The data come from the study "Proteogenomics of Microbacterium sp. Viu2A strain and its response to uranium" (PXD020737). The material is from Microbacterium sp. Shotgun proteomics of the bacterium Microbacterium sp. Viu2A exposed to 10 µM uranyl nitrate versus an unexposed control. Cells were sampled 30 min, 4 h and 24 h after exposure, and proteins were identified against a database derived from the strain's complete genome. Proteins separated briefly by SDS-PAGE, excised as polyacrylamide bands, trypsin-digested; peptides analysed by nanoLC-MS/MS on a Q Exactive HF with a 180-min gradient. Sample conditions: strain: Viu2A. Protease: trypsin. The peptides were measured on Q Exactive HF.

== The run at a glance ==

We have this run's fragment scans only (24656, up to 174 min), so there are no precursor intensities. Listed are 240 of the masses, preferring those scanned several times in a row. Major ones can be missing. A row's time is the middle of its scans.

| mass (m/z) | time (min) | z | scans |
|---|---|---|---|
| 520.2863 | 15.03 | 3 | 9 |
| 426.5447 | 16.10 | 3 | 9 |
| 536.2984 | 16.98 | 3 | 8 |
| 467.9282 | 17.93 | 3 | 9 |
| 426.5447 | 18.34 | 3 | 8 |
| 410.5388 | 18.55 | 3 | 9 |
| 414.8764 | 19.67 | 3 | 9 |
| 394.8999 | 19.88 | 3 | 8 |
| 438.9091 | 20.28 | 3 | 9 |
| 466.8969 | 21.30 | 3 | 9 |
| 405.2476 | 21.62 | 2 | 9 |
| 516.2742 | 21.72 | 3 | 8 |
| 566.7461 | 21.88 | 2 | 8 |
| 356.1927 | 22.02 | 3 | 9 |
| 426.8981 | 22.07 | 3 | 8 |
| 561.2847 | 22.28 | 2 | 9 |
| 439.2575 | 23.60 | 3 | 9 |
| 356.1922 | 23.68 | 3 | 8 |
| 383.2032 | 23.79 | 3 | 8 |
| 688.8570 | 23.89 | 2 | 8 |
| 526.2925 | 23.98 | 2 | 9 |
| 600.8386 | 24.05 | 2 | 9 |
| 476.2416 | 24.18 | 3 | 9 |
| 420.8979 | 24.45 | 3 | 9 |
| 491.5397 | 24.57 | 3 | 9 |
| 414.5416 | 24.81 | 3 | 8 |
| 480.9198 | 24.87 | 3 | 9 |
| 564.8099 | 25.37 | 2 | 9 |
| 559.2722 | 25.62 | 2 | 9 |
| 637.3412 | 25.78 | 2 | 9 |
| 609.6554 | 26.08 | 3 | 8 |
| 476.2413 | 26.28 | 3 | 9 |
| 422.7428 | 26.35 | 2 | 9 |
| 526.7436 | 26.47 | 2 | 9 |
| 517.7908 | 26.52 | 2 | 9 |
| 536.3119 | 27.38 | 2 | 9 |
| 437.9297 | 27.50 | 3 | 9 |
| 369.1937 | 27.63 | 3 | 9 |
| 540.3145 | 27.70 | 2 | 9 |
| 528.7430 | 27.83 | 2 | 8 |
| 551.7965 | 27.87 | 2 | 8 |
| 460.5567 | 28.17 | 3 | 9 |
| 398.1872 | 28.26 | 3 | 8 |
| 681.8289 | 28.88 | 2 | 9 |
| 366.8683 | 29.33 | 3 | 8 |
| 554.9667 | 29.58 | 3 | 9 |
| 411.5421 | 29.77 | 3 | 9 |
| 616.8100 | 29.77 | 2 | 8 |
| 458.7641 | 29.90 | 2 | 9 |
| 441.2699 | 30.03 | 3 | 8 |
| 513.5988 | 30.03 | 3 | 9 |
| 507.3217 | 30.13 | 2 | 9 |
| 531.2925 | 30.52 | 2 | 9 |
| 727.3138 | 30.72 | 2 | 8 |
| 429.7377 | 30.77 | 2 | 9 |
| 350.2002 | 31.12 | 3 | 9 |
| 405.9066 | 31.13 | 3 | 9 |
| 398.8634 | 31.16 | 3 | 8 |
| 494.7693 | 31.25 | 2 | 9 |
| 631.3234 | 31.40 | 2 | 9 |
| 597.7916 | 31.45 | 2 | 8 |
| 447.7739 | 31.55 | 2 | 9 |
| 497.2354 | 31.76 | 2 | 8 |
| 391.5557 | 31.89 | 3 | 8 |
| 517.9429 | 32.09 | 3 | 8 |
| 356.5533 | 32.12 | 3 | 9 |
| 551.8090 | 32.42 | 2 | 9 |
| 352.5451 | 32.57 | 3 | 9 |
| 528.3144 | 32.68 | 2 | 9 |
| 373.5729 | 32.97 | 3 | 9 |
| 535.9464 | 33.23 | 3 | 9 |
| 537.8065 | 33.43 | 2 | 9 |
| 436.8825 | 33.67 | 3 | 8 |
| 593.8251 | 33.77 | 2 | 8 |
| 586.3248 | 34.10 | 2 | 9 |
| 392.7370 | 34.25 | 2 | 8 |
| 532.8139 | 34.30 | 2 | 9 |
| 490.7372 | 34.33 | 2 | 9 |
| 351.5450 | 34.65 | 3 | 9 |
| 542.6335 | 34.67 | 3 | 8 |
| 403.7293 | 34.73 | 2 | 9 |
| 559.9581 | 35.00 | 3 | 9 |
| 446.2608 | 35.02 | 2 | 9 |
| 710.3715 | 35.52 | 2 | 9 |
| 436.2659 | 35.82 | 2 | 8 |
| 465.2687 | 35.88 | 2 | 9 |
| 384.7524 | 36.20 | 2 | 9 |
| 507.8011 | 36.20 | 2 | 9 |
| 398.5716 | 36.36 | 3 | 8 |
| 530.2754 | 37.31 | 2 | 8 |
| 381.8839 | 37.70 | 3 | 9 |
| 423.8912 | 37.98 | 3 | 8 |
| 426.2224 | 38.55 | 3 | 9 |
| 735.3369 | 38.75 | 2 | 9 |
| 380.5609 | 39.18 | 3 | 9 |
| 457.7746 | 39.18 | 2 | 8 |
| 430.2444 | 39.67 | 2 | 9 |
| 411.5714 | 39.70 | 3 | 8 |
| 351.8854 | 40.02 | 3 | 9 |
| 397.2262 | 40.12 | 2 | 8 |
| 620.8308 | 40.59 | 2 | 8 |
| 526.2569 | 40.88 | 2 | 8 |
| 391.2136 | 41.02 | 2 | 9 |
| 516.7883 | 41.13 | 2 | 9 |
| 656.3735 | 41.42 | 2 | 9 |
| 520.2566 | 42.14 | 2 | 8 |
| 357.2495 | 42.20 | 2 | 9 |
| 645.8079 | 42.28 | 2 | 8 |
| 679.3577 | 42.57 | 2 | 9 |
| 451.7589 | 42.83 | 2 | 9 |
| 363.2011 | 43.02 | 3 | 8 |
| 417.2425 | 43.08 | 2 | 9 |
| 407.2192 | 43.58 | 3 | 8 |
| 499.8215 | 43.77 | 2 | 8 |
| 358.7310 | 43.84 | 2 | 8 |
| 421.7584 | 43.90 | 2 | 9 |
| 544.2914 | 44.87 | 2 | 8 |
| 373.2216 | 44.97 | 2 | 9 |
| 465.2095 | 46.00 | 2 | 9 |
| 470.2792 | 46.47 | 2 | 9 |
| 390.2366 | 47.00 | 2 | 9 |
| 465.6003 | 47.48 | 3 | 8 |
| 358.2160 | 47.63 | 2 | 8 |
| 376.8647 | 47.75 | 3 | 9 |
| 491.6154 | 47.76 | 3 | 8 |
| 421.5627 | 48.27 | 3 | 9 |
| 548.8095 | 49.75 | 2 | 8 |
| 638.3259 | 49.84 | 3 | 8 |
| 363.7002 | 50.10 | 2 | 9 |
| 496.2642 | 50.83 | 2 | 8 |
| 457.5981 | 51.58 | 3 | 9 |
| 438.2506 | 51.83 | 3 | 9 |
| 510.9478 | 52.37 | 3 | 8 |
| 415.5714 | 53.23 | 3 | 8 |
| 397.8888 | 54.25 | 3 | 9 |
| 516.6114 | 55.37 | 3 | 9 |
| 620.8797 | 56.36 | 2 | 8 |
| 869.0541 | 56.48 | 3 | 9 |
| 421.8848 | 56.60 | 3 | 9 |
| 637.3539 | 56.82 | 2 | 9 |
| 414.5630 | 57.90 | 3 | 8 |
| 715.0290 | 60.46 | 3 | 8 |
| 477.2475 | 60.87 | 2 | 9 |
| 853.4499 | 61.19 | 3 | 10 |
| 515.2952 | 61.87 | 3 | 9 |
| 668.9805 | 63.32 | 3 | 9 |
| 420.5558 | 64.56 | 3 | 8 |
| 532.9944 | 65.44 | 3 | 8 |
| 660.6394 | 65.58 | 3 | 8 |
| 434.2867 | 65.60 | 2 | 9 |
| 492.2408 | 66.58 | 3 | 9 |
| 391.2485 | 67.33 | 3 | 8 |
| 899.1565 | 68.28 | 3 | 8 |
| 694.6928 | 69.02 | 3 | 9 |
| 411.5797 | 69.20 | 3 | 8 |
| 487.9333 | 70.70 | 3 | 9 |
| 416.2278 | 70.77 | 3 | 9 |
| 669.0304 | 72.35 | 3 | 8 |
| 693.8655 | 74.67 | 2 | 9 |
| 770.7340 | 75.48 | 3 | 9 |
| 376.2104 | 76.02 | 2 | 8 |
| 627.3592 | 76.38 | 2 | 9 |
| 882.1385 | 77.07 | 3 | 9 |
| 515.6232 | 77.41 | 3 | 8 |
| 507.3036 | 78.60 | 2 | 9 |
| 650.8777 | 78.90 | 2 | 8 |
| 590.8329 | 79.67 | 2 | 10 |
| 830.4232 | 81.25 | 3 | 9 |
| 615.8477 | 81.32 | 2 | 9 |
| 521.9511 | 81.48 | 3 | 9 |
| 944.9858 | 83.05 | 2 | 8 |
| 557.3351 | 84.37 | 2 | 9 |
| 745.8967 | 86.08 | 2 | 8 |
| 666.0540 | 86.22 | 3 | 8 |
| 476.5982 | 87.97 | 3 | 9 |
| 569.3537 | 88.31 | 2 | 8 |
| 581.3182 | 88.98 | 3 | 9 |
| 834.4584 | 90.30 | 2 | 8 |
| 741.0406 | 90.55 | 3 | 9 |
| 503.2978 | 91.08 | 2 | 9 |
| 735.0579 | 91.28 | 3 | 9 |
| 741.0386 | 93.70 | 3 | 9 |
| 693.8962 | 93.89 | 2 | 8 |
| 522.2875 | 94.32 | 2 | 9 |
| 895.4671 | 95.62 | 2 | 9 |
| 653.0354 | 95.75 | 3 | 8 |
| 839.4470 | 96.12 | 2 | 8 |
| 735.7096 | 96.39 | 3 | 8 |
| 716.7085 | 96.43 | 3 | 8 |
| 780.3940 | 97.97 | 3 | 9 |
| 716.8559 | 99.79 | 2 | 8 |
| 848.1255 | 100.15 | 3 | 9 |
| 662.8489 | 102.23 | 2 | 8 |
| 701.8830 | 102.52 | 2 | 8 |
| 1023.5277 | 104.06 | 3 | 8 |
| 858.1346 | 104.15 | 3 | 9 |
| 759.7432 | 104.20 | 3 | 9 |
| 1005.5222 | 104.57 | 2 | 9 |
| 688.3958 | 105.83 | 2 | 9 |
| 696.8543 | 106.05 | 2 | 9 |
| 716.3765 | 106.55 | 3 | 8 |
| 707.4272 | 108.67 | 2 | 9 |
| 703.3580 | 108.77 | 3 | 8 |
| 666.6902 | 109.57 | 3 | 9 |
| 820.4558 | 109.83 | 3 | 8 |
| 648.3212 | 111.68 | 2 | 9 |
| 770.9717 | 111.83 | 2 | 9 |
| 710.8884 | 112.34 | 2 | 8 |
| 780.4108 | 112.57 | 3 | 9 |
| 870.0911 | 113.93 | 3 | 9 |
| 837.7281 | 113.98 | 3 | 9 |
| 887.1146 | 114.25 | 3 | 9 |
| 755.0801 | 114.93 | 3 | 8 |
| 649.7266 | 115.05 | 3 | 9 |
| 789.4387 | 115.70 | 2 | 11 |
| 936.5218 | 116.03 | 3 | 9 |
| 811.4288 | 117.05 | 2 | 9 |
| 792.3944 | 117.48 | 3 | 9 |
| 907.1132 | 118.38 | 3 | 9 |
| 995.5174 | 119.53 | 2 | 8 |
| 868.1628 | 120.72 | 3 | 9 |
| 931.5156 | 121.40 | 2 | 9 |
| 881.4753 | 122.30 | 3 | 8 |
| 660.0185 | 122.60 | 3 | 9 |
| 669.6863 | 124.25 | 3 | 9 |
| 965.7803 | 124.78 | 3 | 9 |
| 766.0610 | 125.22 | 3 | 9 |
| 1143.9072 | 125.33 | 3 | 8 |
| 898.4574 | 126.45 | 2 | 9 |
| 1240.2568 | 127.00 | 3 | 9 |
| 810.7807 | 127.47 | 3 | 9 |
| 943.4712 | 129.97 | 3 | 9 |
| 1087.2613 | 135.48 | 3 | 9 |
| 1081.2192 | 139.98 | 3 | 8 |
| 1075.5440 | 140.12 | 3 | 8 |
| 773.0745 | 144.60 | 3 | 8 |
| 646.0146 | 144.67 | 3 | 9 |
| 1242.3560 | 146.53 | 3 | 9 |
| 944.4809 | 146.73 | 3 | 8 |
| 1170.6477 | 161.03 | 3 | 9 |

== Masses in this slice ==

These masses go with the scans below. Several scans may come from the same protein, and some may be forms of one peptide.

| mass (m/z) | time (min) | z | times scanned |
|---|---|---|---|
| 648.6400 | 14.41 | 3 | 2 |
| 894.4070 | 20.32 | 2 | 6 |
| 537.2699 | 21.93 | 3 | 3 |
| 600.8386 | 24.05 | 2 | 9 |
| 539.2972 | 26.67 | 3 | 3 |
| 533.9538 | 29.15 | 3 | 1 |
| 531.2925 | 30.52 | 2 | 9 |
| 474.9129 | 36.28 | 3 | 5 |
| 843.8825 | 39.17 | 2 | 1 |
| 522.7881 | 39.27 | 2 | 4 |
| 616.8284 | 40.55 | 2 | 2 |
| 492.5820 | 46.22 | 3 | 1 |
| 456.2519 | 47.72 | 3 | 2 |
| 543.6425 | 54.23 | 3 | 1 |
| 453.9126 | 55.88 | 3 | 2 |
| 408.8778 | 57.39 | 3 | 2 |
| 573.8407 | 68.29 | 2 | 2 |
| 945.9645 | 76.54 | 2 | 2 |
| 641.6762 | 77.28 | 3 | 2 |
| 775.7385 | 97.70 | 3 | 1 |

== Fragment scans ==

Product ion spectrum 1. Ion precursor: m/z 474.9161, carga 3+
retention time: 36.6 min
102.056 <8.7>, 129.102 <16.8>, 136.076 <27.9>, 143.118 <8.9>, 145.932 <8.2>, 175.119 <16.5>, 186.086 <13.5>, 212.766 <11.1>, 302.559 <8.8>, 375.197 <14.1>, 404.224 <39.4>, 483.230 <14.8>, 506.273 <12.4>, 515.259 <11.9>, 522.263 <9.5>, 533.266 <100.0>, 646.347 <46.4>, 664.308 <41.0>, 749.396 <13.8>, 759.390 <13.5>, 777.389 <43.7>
Sequences that fit: unassigned

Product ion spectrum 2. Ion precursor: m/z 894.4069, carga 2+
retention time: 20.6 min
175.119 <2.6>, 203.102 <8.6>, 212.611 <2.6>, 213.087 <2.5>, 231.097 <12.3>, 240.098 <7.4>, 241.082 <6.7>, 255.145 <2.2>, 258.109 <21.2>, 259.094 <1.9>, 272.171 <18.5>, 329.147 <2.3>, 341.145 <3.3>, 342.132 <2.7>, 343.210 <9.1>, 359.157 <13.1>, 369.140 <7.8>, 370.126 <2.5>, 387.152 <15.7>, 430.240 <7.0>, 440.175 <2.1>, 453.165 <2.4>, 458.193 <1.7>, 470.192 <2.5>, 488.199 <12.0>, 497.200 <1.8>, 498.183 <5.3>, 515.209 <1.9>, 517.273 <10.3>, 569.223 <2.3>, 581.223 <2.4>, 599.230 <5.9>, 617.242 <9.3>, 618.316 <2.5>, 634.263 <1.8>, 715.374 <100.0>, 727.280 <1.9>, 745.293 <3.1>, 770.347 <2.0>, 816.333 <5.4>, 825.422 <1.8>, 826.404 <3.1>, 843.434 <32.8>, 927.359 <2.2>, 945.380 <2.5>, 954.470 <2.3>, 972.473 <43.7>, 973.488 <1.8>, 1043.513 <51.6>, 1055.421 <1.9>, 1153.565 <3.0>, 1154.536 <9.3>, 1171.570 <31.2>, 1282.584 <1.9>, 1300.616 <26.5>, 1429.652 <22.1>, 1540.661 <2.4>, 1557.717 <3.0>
Sequences that fit:
- TEQEEQAEQPTSSAPR, probability 0.99
Protein: Response regulator (NMQ05_09030, A0ACD4BCA7, Microbacterium maritypicum)
Fragment ions: y1+ at 175.119, a2+ at 203.102, b2-H2O+ at 213.087, b2+ at 231.097, int. EQ-H2O at 240.098, int. EE-H2O at 241.082, y2-NH3+ at 255.145, int. EQ at 258.109, int. EE at 259.094, y2+ at 272.171, int. EQA at 329.147, b3-H2O+ at 341.145, b3-NH3+ at 342.132, y3+ at 343.210, b3+ at 359.157, int. EQE-H2O at 369.140, int. EQE at 387.152, y4+ at 430.240, b4-H2O+ at 470.192, b4+ at 488.199, int. QEEQ at 515.209, y5+ at 517.273, b5-H2O+ at 599.230, b5+ at 617.242, y6+ at 618.316, y7+ at 715.374, b6+ at 745.293, b7+ at 816.333, y8-H2O+ at 825.422, y8-NH3+ at 826.404, y8+ at 843.434, b8-H2O+ at 927.359, b8+ at 945.380, y9-H2O+ at 954.470, y9+ at 972.473, y10+ at 1043.513, b9-H2O+ at 1055.421, y11-H2O+ at 1153.565, y11-NH3+ at 1154.536, y11+ at 1171.570, y12+ at 1300.616, y13+ at 1429.652, y14+ at 1557.717

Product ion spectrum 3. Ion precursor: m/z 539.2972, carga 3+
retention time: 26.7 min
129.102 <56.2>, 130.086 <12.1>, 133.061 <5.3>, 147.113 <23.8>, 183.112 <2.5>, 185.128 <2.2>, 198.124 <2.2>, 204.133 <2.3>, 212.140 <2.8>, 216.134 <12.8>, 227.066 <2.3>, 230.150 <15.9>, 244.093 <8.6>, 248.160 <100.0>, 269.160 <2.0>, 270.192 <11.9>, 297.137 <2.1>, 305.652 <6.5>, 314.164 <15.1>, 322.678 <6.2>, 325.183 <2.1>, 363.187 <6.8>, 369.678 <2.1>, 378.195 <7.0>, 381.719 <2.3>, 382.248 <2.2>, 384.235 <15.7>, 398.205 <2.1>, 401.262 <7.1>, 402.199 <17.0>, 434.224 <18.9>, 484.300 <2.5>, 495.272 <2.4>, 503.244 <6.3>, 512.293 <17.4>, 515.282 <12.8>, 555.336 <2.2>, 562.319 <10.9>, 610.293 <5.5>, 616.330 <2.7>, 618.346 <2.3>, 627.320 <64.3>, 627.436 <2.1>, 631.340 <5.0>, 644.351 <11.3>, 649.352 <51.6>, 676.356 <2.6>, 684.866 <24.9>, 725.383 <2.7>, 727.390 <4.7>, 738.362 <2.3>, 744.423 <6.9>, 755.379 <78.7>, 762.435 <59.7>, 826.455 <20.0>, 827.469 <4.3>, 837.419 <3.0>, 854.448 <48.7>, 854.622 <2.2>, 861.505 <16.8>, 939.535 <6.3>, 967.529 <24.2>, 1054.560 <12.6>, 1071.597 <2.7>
Sequences that fit:
- RLNQDQVLSKADTK, probability 0.99
Protein: 50S ribosomal protein L35 (rpmI, A0ACD4BA93, Microbacterium maritypicum)
Fragment ions: y1-H2O+ at 129.102, y1-NH3+ at 130.086, y1+ at 147.113, int. SK-H2O at 198.124, int. SK at 216.134, y2-H2O+ at 230.150, int. QD at 244.093, y2+ at 248.160, b2+ at 270.192, b5-NH3++ at 305.652, b5++ at 314.164, y6++ at 325.183, y3+ at 363.187, b6-NH3++ at 369.678, b6++ at 378.195, y7++ at 381.719, b3+ at 384.235, int. SKAD at 402.199, y4+ at 434.224, a4+ at 484.300, b4-NH3+ at 495.272, b4+ at 512.293, y5+ at 562.319, b5-NH3+ at 610.293, b11-H2O++ at 618.346, b5+ at 627.320, y6-H2O+ at 631.340, y6+ at 649.352, b12-NH3++ at 676.356, b12++ at 684.866, y7-H2O+ at 744.423, b6+ at 755.379, y7+ at 762.435, a7+ at 826.455, b7-NH3+ at 837.419, b7+ at 854.448, y8+ at 861.505, a8+ at 939.535, b8+ at 967.529, b9+ at 1054.560

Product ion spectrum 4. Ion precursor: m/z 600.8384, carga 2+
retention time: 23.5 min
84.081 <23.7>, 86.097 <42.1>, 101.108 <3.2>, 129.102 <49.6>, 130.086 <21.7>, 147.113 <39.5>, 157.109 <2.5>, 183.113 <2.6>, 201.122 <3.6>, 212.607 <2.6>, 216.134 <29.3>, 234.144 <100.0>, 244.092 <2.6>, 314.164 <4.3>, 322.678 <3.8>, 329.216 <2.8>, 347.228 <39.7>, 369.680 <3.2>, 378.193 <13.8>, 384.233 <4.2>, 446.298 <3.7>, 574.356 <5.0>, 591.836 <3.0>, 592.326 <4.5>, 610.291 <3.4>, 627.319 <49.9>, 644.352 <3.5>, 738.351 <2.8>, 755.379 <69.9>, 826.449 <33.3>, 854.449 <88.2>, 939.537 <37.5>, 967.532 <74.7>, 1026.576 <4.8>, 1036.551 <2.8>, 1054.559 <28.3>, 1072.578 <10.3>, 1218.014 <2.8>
Compared with scan 3, this peptide measures about 415.21 Da lighter. The peaks in common include that scan's b5+, b5++, b6+, b6++, b7+, b8+, b9+ and y1+. Moved by the same mass: that scan's y6+ to 234.144 (y2+ here), y7+ to 347.228 (y3+ here), y8+ to 446.298 (y4+ here).
Sequences that fit:
- RLNQDQVLSK, probability 0.99
Protein: 50S ribosomal protein L35 (rpmI, A0ACD4BA93, Microbacterium maritypicum)
Fragment ions: imm K-NH3 at 84.081, imm L/I at 86.097, imm K at 101.108, y1-H2O+ at 129.102, y1-NH3+ at 130.086, y1+ at 147.113, int. LS-H2O at 183.113, int. LS at 201.122, y2-H2O+ at 216.134, y2+ at 234.144, int. QD at 244.092, b5++ at 314.164, y3-H2O+ at 329.216, y3+ at 347.228, b6-NH3++ at 369.680, b6++ at 378.193, b3+ at 384.233, y4+ at 446.298, y5+ at 574.356, p-H2O++ at 591.836, p-NH3++ at 592.326, b5-NH3+ at 610.291, b5+ at 627.319, b6-NH3+ at 738.351, b6+ at 755.379, a7+ at 826.449, b7+ at 854.449, a8+ at 939.537, b8+ at 967.532, b9-H2O+ at 1036.551, b9+ at 1054.559

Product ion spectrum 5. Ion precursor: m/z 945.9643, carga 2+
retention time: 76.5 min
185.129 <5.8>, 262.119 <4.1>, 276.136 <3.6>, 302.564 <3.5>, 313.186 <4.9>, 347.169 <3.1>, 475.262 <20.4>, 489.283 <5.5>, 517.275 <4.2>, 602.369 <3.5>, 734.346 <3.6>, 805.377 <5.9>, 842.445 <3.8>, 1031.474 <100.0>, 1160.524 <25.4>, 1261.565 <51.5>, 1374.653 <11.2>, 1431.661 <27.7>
Sequences that fit:
- ALAGFGLTEPEAGSDAGATR, probability 0.99
Protein: Acyl-CoA dehydrogenase family protein (NMQ05_09255, A0ACD4B1F0, Microbacterium maritypicum)
Fragment ions: b2+ at 185.129, int. GFG at 262.119, int. AGF at 276.136, b4+ at 313.186, y5+ at 475.262, a6+ at 489.283, b6+ at 517.275, y8+ at 734.346, y9+ at 805.377, b9-H2O+ at 842.445, y11+ at 1031.474, y12+ at 1160.524, y13+ at 1261.565, y14+ at 1374.653, y15+ at 1431.661

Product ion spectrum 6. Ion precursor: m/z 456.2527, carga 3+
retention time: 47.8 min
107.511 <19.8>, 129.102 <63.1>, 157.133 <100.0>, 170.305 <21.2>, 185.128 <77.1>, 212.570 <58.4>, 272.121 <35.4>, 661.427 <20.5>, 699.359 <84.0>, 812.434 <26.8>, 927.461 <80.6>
Sequences that fit:
- LAVGVDINATHTR, probability 0.90
Protein: Hotdog fold thioesterase (PWF71_08320, A0AAJ6AQS2, Microbacterium maritypicum)
Fragment ions: a2+ at 157.133, b2+ at 185.128, y6+ at 699.359, y7+ at 812.434, y8+ at 927.461

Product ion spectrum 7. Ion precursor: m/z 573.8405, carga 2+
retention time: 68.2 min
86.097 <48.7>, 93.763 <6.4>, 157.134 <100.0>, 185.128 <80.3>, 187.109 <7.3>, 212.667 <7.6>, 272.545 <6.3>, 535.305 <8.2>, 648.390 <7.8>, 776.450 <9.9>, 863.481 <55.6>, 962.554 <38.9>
Sequences that fit:
- AIVSQLTSSLK, probability 0.80
- AIVSQLSTSLK, probability 0.10
Protein: Alanine--tRNA ligase (alaS, A0A4Y4BA70, Microbacterium maritypicum), if the peptide is right
Fragment ions for the first candidate: imm L/I at 86.097, a2+ at 157.134, b2+ at 185.128, int. VS at 187.109, y5+ at 535.305, y6+ at 648.390, y7+ at 776.450, y8+ at 863.481, y9+ at 962.554

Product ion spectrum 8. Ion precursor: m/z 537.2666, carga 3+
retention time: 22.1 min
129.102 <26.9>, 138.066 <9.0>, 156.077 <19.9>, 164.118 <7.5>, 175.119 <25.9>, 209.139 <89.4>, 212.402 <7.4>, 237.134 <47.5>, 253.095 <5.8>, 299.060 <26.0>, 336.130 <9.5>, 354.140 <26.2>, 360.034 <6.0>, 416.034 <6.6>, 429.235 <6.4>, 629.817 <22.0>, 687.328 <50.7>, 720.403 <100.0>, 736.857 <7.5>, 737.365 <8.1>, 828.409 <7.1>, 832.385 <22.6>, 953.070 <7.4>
Sequences that fit:
- HVDAGYEHAREVAR, probability 0.90
Protein: Urocanate hydratase (hutU, A0AAJ6ANV2, Microbacterium maritypicum)
Fragment ions: y1+ at 175.119, a2+ at 209.139, b2+ at 237.134, y11++ at 629.817, y12++ at 687.328

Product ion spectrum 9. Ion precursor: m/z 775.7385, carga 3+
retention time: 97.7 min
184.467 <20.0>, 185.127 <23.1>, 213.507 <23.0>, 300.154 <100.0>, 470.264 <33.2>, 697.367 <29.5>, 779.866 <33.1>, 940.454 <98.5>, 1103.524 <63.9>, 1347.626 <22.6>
Sequences that fit:
- LADLGILAGPGPFYGADSAQHVR, probability 0.90
Protein: Aminotransferase (dapC, A0AAJ5V954, Microbacterium maritypicum)
Fragment ions: b2+ at 185.127, b3+ at 300.154, b5+ at 470.264, y6+ at 697.367, y15++ at 779.866, y9+ at 940.454, y10+ at 1103.524, y12+ at 1347.626

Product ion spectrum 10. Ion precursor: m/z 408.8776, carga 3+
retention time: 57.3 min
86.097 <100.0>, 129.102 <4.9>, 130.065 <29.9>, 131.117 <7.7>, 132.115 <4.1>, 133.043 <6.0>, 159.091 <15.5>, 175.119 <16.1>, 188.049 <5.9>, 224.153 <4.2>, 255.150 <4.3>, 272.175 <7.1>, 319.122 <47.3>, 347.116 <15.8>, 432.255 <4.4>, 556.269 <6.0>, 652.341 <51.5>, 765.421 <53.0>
Sequences that fit:
- IC[+57.0215]WLGYKER, probability 0.99
Protein: Urocanate hydratase (hutU, A0AAJ6ANV2, Microbacterium maritypicum)
Fragment ions: imm L/I at 86.097, imm C(cam) at 133.043, imm W at 159.091, y1+ at 175.119, int. C[+57.0215]W-CO at 319.122, int. C[+57.0215]W at 347.116, y3+ at 432.255, y8++ at 556.269, y5+ at 652.341, y6+ at 765.421

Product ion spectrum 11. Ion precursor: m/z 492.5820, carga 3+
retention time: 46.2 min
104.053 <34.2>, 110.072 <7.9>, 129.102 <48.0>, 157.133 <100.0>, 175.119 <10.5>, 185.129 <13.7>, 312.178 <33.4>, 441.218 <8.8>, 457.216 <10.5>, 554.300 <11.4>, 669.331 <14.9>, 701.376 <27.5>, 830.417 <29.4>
Sequences that fit:
- ALMSDKEFIEHR, probability 0.99
Protein: Cytochrome bc1 complex Rieske iron-sulfur subunit (F6W70_10195, A0AAD3X840, Microbacterium maritypicum)
Fragment ions: imm M at 104.053, imm H at 110.072, a2+ at 157.133, y1+ at 175.119, b2+ at 185.129, y2+ at 312.178, y3+ at 441.218, y4+ at 554.300, y5+ at 701.376, y6+ at 830.417

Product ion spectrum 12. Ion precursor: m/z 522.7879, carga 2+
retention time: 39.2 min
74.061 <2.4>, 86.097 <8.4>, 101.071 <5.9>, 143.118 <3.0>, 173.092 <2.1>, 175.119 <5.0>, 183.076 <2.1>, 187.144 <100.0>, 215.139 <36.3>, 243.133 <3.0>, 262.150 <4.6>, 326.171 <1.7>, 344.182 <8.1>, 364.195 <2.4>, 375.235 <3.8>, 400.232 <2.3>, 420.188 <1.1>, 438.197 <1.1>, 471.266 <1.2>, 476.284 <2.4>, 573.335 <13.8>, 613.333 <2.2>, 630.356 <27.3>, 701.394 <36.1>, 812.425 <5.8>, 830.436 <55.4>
Sequences that fit:
- TLEAGPTLSR, probability 0.99
Protein: ABC transporter (NMQ05_14640, A0ACD4B4M3, Microbacterium maritypicum)
Fragment ions: a1+ at 74.061, imm L/I at 86.097, y1+ at 175.119, a2+ at 187.144, b2+ at 215.139, int. LE at 243.133, y2+ at 262.150, b3-H2O+ at 326.171, b3+ at 344.182, y3+ at 375.235, y4+ at 476.284, y5+ at 573.335, y6-NH3+ at 613.333, y6+ at 630.356, y7+ at 701.394, y8-H2O+ at 812.425, y8+ at 830.436

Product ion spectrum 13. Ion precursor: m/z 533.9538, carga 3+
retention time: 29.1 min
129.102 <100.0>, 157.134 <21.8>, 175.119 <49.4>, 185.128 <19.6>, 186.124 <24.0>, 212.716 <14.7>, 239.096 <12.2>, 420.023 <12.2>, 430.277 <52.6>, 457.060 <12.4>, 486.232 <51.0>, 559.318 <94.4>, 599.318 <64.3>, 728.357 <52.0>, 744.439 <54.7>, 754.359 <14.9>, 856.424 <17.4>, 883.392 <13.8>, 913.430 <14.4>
Sequences that fit:
- REEAIEQGKEAIAR, probability 0.99
Protein: Bifunctional (P)ppGpp synthetase/guanosine-3',5'-bis(Diphosphate) 3'-pyrophosphohydrolase (NMQ05_08710, A0ACD4BAH1, Microbacterium maritypicum)
Fragment ions: int. AI-CO at 157.134, y1+ at 175.119, int. AI at 185.128, int. GK at 186.124, y4+ at 430.277, b4+ at 486.232, y5+ at 559.318, b5+ at 599.318, b6+ at 728.357, y7+ at 744.439, b7+ at 856.424, b8+ at 913.430

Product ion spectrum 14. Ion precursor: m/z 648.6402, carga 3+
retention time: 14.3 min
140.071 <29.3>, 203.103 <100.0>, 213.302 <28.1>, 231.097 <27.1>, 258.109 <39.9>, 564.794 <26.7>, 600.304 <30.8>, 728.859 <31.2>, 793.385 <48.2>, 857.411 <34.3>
Sequences that fit:
- TEQEEQAEQPTSSAPRR, probability 0.90
Protein: Response regulator (NMQ05_09030, A0ACD4BCA7, Microbacterium maritypicum)
Fragment ions: a2+ at 203.103, b2+ at 231.097, int. EQ at 258.109, y10++ at 564.794, y11++ at 600.304, y13++ at 728.859, y14++ at 793.385, y15++ at 857.411

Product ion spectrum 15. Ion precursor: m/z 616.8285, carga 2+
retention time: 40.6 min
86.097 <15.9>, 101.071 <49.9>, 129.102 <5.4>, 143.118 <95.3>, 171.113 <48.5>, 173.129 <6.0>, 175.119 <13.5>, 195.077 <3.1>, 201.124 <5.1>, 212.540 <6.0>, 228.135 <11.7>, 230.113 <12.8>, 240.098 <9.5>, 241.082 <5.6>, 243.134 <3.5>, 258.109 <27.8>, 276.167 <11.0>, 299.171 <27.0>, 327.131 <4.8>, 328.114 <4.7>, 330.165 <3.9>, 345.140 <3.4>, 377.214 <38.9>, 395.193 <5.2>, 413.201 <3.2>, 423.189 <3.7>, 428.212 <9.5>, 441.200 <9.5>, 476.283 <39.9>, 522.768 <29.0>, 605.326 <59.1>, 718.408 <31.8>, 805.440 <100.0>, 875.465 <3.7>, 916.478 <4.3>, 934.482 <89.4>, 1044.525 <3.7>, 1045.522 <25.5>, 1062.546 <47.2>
Sequences that fit:
- AVQESLEVTTR, probability 0.99
Protein: Alanine--tRNA ligase (alaS, A0A4Y4BA70, Microbacterium maritypicum)
Fragment ions: imm L/I at 86.097, imm Q at 101.071, a2+ at 143.118, b2+ at 171.113, int. SL-CO at 173.129, y1+ at 175.119, int. SL at 201.124, int. VQ at 228.135, int. QE-CO at 230.113, int. QE-H2O at 240.098, int. LE at 243.134, int. QE at 258.109, y2+ at 276.167, b3+ at 299.171, int. QES-H2O at 327.131, int. ESL at 330.165, int. QES at 345.140, y3+ at 377.214, b4+ at 428.212, y4+ at 476.283, y9-H2O++ at 522.768, y5+ at 605.326, y6+ at 718.408, y7+ at 805.440, y8-H2O+ at 916.478, y8+ at 934.482, y9-H2O+ at 1044.525, y9-NH3+ at 1045.522, y9+ at 1062.546

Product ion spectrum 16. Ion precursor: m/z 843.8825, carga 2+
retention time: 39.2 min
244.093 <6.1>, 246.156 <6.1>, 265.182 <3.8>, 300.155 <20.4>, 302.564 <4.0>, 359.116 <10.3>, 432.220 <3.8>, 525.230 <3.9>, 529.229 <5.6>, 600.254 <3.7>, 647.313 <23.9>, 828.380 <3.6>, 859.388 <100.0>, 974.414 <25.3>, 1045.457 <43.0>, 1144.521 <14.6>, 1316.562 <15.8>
Sequences that fit:
- IADAGDVADPDGSAGEAR, probability 0.99
Protein: Formimidoylglutamase (MLI01_06070, A0A4Y4B4U7, Microbacterium maritypicum)
Fragment ions: int. DAG at 244.093, y2+ at 246.156, b3+ at 300.155, int. DAGD at 359.116, y4+ at 432.220, b6-H2O+ at 525.230, y7+ at 647.313, b9+ at 828.380, y9+ at 859.388, y10+ at 974.414, y11+ at 1045.457, y12+ at 1144.521, y14+ at 1316.562

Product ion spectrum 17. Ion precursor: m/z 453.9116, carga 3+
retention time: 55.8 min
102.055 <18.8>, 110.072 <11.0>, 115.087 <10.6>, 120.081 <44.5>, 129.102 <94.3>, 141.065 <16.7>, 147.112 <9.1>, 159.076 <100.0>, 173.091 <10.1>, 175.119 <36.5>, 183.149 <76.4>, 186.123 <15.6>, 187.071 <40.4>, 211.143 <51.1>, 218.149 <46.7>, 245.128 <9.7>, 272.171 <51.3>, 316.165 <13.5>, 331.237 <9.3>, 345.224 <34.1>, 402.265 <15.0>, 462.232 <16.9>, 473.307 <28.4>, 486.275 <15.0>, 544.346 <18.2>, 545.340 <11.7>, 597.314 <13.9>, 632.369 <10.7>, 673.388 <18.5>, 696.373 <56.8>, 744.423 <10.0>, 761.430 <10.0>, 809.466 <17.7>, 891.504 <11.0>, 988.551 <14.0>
Sequences that fit:
- DAGKPFAEAAAIAK, probability 0.90
Protein: Acyl-CoA dehydrogenase family protein (NMQ05_09255, A0ACD4B1F0, Microbacterium maritypicum)
Fragment ions: imm E at 102.055, imm F at 120.081, y1-H2O+ at 129.102, y1+ at 147.112, a2+ at 159.076, b2+ at 187.071, y2+ at 218.149, int. PFA at 316.165, y3+ at 331.237, y4+ at 402.265, y5+ at 473.307, y6+ at 544.346, y7+ at 673.388, y8+ at 744.423, y9+ at 891.504, y10+ at 988.551

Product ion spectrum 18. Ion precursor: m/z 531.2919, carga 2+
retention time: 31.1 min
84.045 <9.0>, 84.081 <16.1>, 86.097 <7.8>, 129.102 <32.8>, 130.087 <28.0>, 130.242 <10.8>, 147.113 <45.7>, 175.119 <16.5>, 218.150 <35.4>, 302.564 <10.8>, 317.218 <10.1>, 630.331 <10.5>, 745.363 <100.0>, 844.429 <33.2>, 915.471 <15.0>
Sequences that fit:
- RLTMQDVAK, probability 0.99
Protein: Response regulator (NMQ05_09030, A0ACD4BCA7, Microbacterium maritypicum)
Fragment ions: imm Q-NH3 at 84.045, imm K-NH3 at 84.081, imm L/I at 86.097, y1-H2O+ at 129.102, y1-NH3+ at 130.087, y1+ at 147.113, y2+ at 218.150, y3+ at 317.218, b6+ at 745.363, b7+ at 844.429, b8+ at 915.471

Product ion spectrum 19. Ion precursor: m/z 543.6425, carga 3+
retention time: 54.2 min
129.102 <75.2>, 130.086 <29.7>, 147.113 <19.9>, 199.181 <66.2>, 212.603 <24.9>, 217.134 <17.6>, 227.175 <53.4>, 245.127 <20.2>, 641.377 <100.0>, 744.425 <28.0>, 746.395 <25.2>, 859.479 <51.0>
Sequences that fit:
- LRDAGKPFAEAAAIAK, probability 0.60
Protein: Acyl-CoA dehydrogenase family protein (NMQ05_09255, A0ACD4B1F0, Microbacterium maritypicum), if the peptide is right
Fragment ions: y1-H2O+ at 129.102, y1-NH3+ at 130.086, y1+ at 147.113, b6+ at 641.377, y8+ at 744.425

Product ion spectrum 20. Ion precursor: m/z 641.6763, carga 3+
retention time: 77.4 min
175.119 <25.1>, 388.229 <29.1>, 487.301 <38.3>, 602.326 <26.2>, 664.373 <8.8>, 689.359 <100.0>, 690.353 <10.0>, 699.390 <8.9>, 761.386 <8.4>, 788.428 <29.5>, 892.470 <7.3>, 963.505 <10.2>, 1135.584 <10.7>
Sequences that fit:
- ATLGIHAPMATAVSDVAAAR, probability 0.90
Protein: GuaB3 family IMP dehydrogenase-related protein (NMQ05_05310, A0ACD4BCW0, Microbacterium maritypicum)
Fragment ions: y1+ at 175.119, y4+ at 388.229, y5+ at 487.301, y6+ at 602.326, b7+ at 664.373, y7+ at 689.359, y8+ at 788.428, b9+ at 892.470, b10+ at 963.505, b12+ at 1135.584

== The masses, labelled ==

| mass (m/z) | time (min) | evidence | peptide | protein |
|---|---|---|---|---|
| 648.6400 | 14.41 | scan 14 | TEQEEQAEQPTSSAPRR | Response regulator (A0ACD4BCA7) |
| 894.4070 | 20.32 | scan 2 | TEQEEQAEQPTSSAPR | Response regulator (A0ACD4BCA7) |
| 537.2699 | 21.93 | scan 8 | HVDAGYEHAREVAR | hutU |
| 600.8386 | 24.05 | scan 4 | RLNQDQVLSK | rpmI |
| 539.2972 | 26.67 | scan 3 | RLNQDQVLSKADTK | rpmI |
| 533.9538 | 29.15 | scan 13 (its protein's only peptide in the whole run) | REEAIEQGKEAIAR | Bifunctional (P)ppGpp synthetase/guanosine-3',5'-bis(Diphosphate) 3'-pyrophosphohydrolase (A0ACD4BAH1) (rests on one peptide) |
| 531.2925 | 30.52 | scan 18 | RLTMQDVAK | Response regulator (A0ACD4BCA7) |
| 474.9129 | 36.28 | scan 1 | unassigned | - |
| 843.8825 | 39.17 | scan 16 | IADAGDVADPDGSAGEAR | Formimidoylglutamase (A0A4Y4B4U7) |
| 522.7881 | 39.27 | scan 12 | TLEAGPTLSR | ABC transporter (A0ACD4B4M3) |
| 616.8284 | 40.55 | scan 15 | AVQESLEVTTR | alaS |
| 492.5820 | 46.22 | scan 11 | ALMSDKEFIEHR | Cytochrome bc1 complex Rieske iron-sulfur subunit (A0AAD3X840) |
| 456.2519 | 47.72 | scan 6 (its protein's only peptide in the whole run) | LAVGVDINATHTR | Hotdog fold thioesterase (A0AAJ6AQS2) (rests on one peptide) |
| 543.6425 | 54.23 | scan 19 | LRDAGKPFAEAAAIAK (uncertain) | Acyl-CoA dehydrogenase family protein (A0ACD4B1F0), if the peptide is right |
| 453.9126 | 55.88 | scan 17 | DAGKPFAEAAAIAK | Acyl-CoA dehydrogenase family protein (A0ACD4B1F0) |
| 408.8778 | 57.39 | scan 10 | IC[+57.0215]WLGYKER | hutU |
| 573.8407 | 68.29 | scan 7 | AIVSQLTSSLK (uncertain) | alaS, if the peptide is right |
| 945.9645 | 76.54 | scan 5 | ALAGFGLTEPEAGSDAGATR | Acyl-CoA dehydrogenase family protein (A0ACD4B1F0) |
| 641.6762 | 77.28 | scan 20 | ATLGIHAPMATAVSDVAAAR | GuaB3 family IMP dehydrogenase-related protein (A0ACD4BCW0) |
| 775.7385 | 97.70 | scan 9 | LADLGILAGPGPFYGADSAQHVR | dapC |

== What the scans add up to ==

- Scans 2, 14 and 18: 3 peptides of Response regulator (NMQ05_09030, A0ACD4BCA7, Microbacterium maritypicum). These scans cover residues 2-18 and 188-196 of its 206 residues.
- Scans 3 and 4: 2 peptides of 50S ribosomal protein L35 (rpmI, A0ACD4BA93, Microbacterium maritypicum). These scans cover residues 43-56 of its 64 residues.
- Scans 5 and 17: 2 peptides of Acyl-CoA dehydrogenase family protein (NMQ05_09255, A0ACD4B1F0, Microbacterium maritypicum). These scans cover residues 118-137 and 308-321 of its 382 residues. Scan 19 may belong here too.
- Scans 8 and 10: 2 peptides of Urocanate hydratase (hutU, A0AAJ6ANV2, Microbacterium maritypicum). These scans cover residues 409-417 and 532-545 of its 554 residues.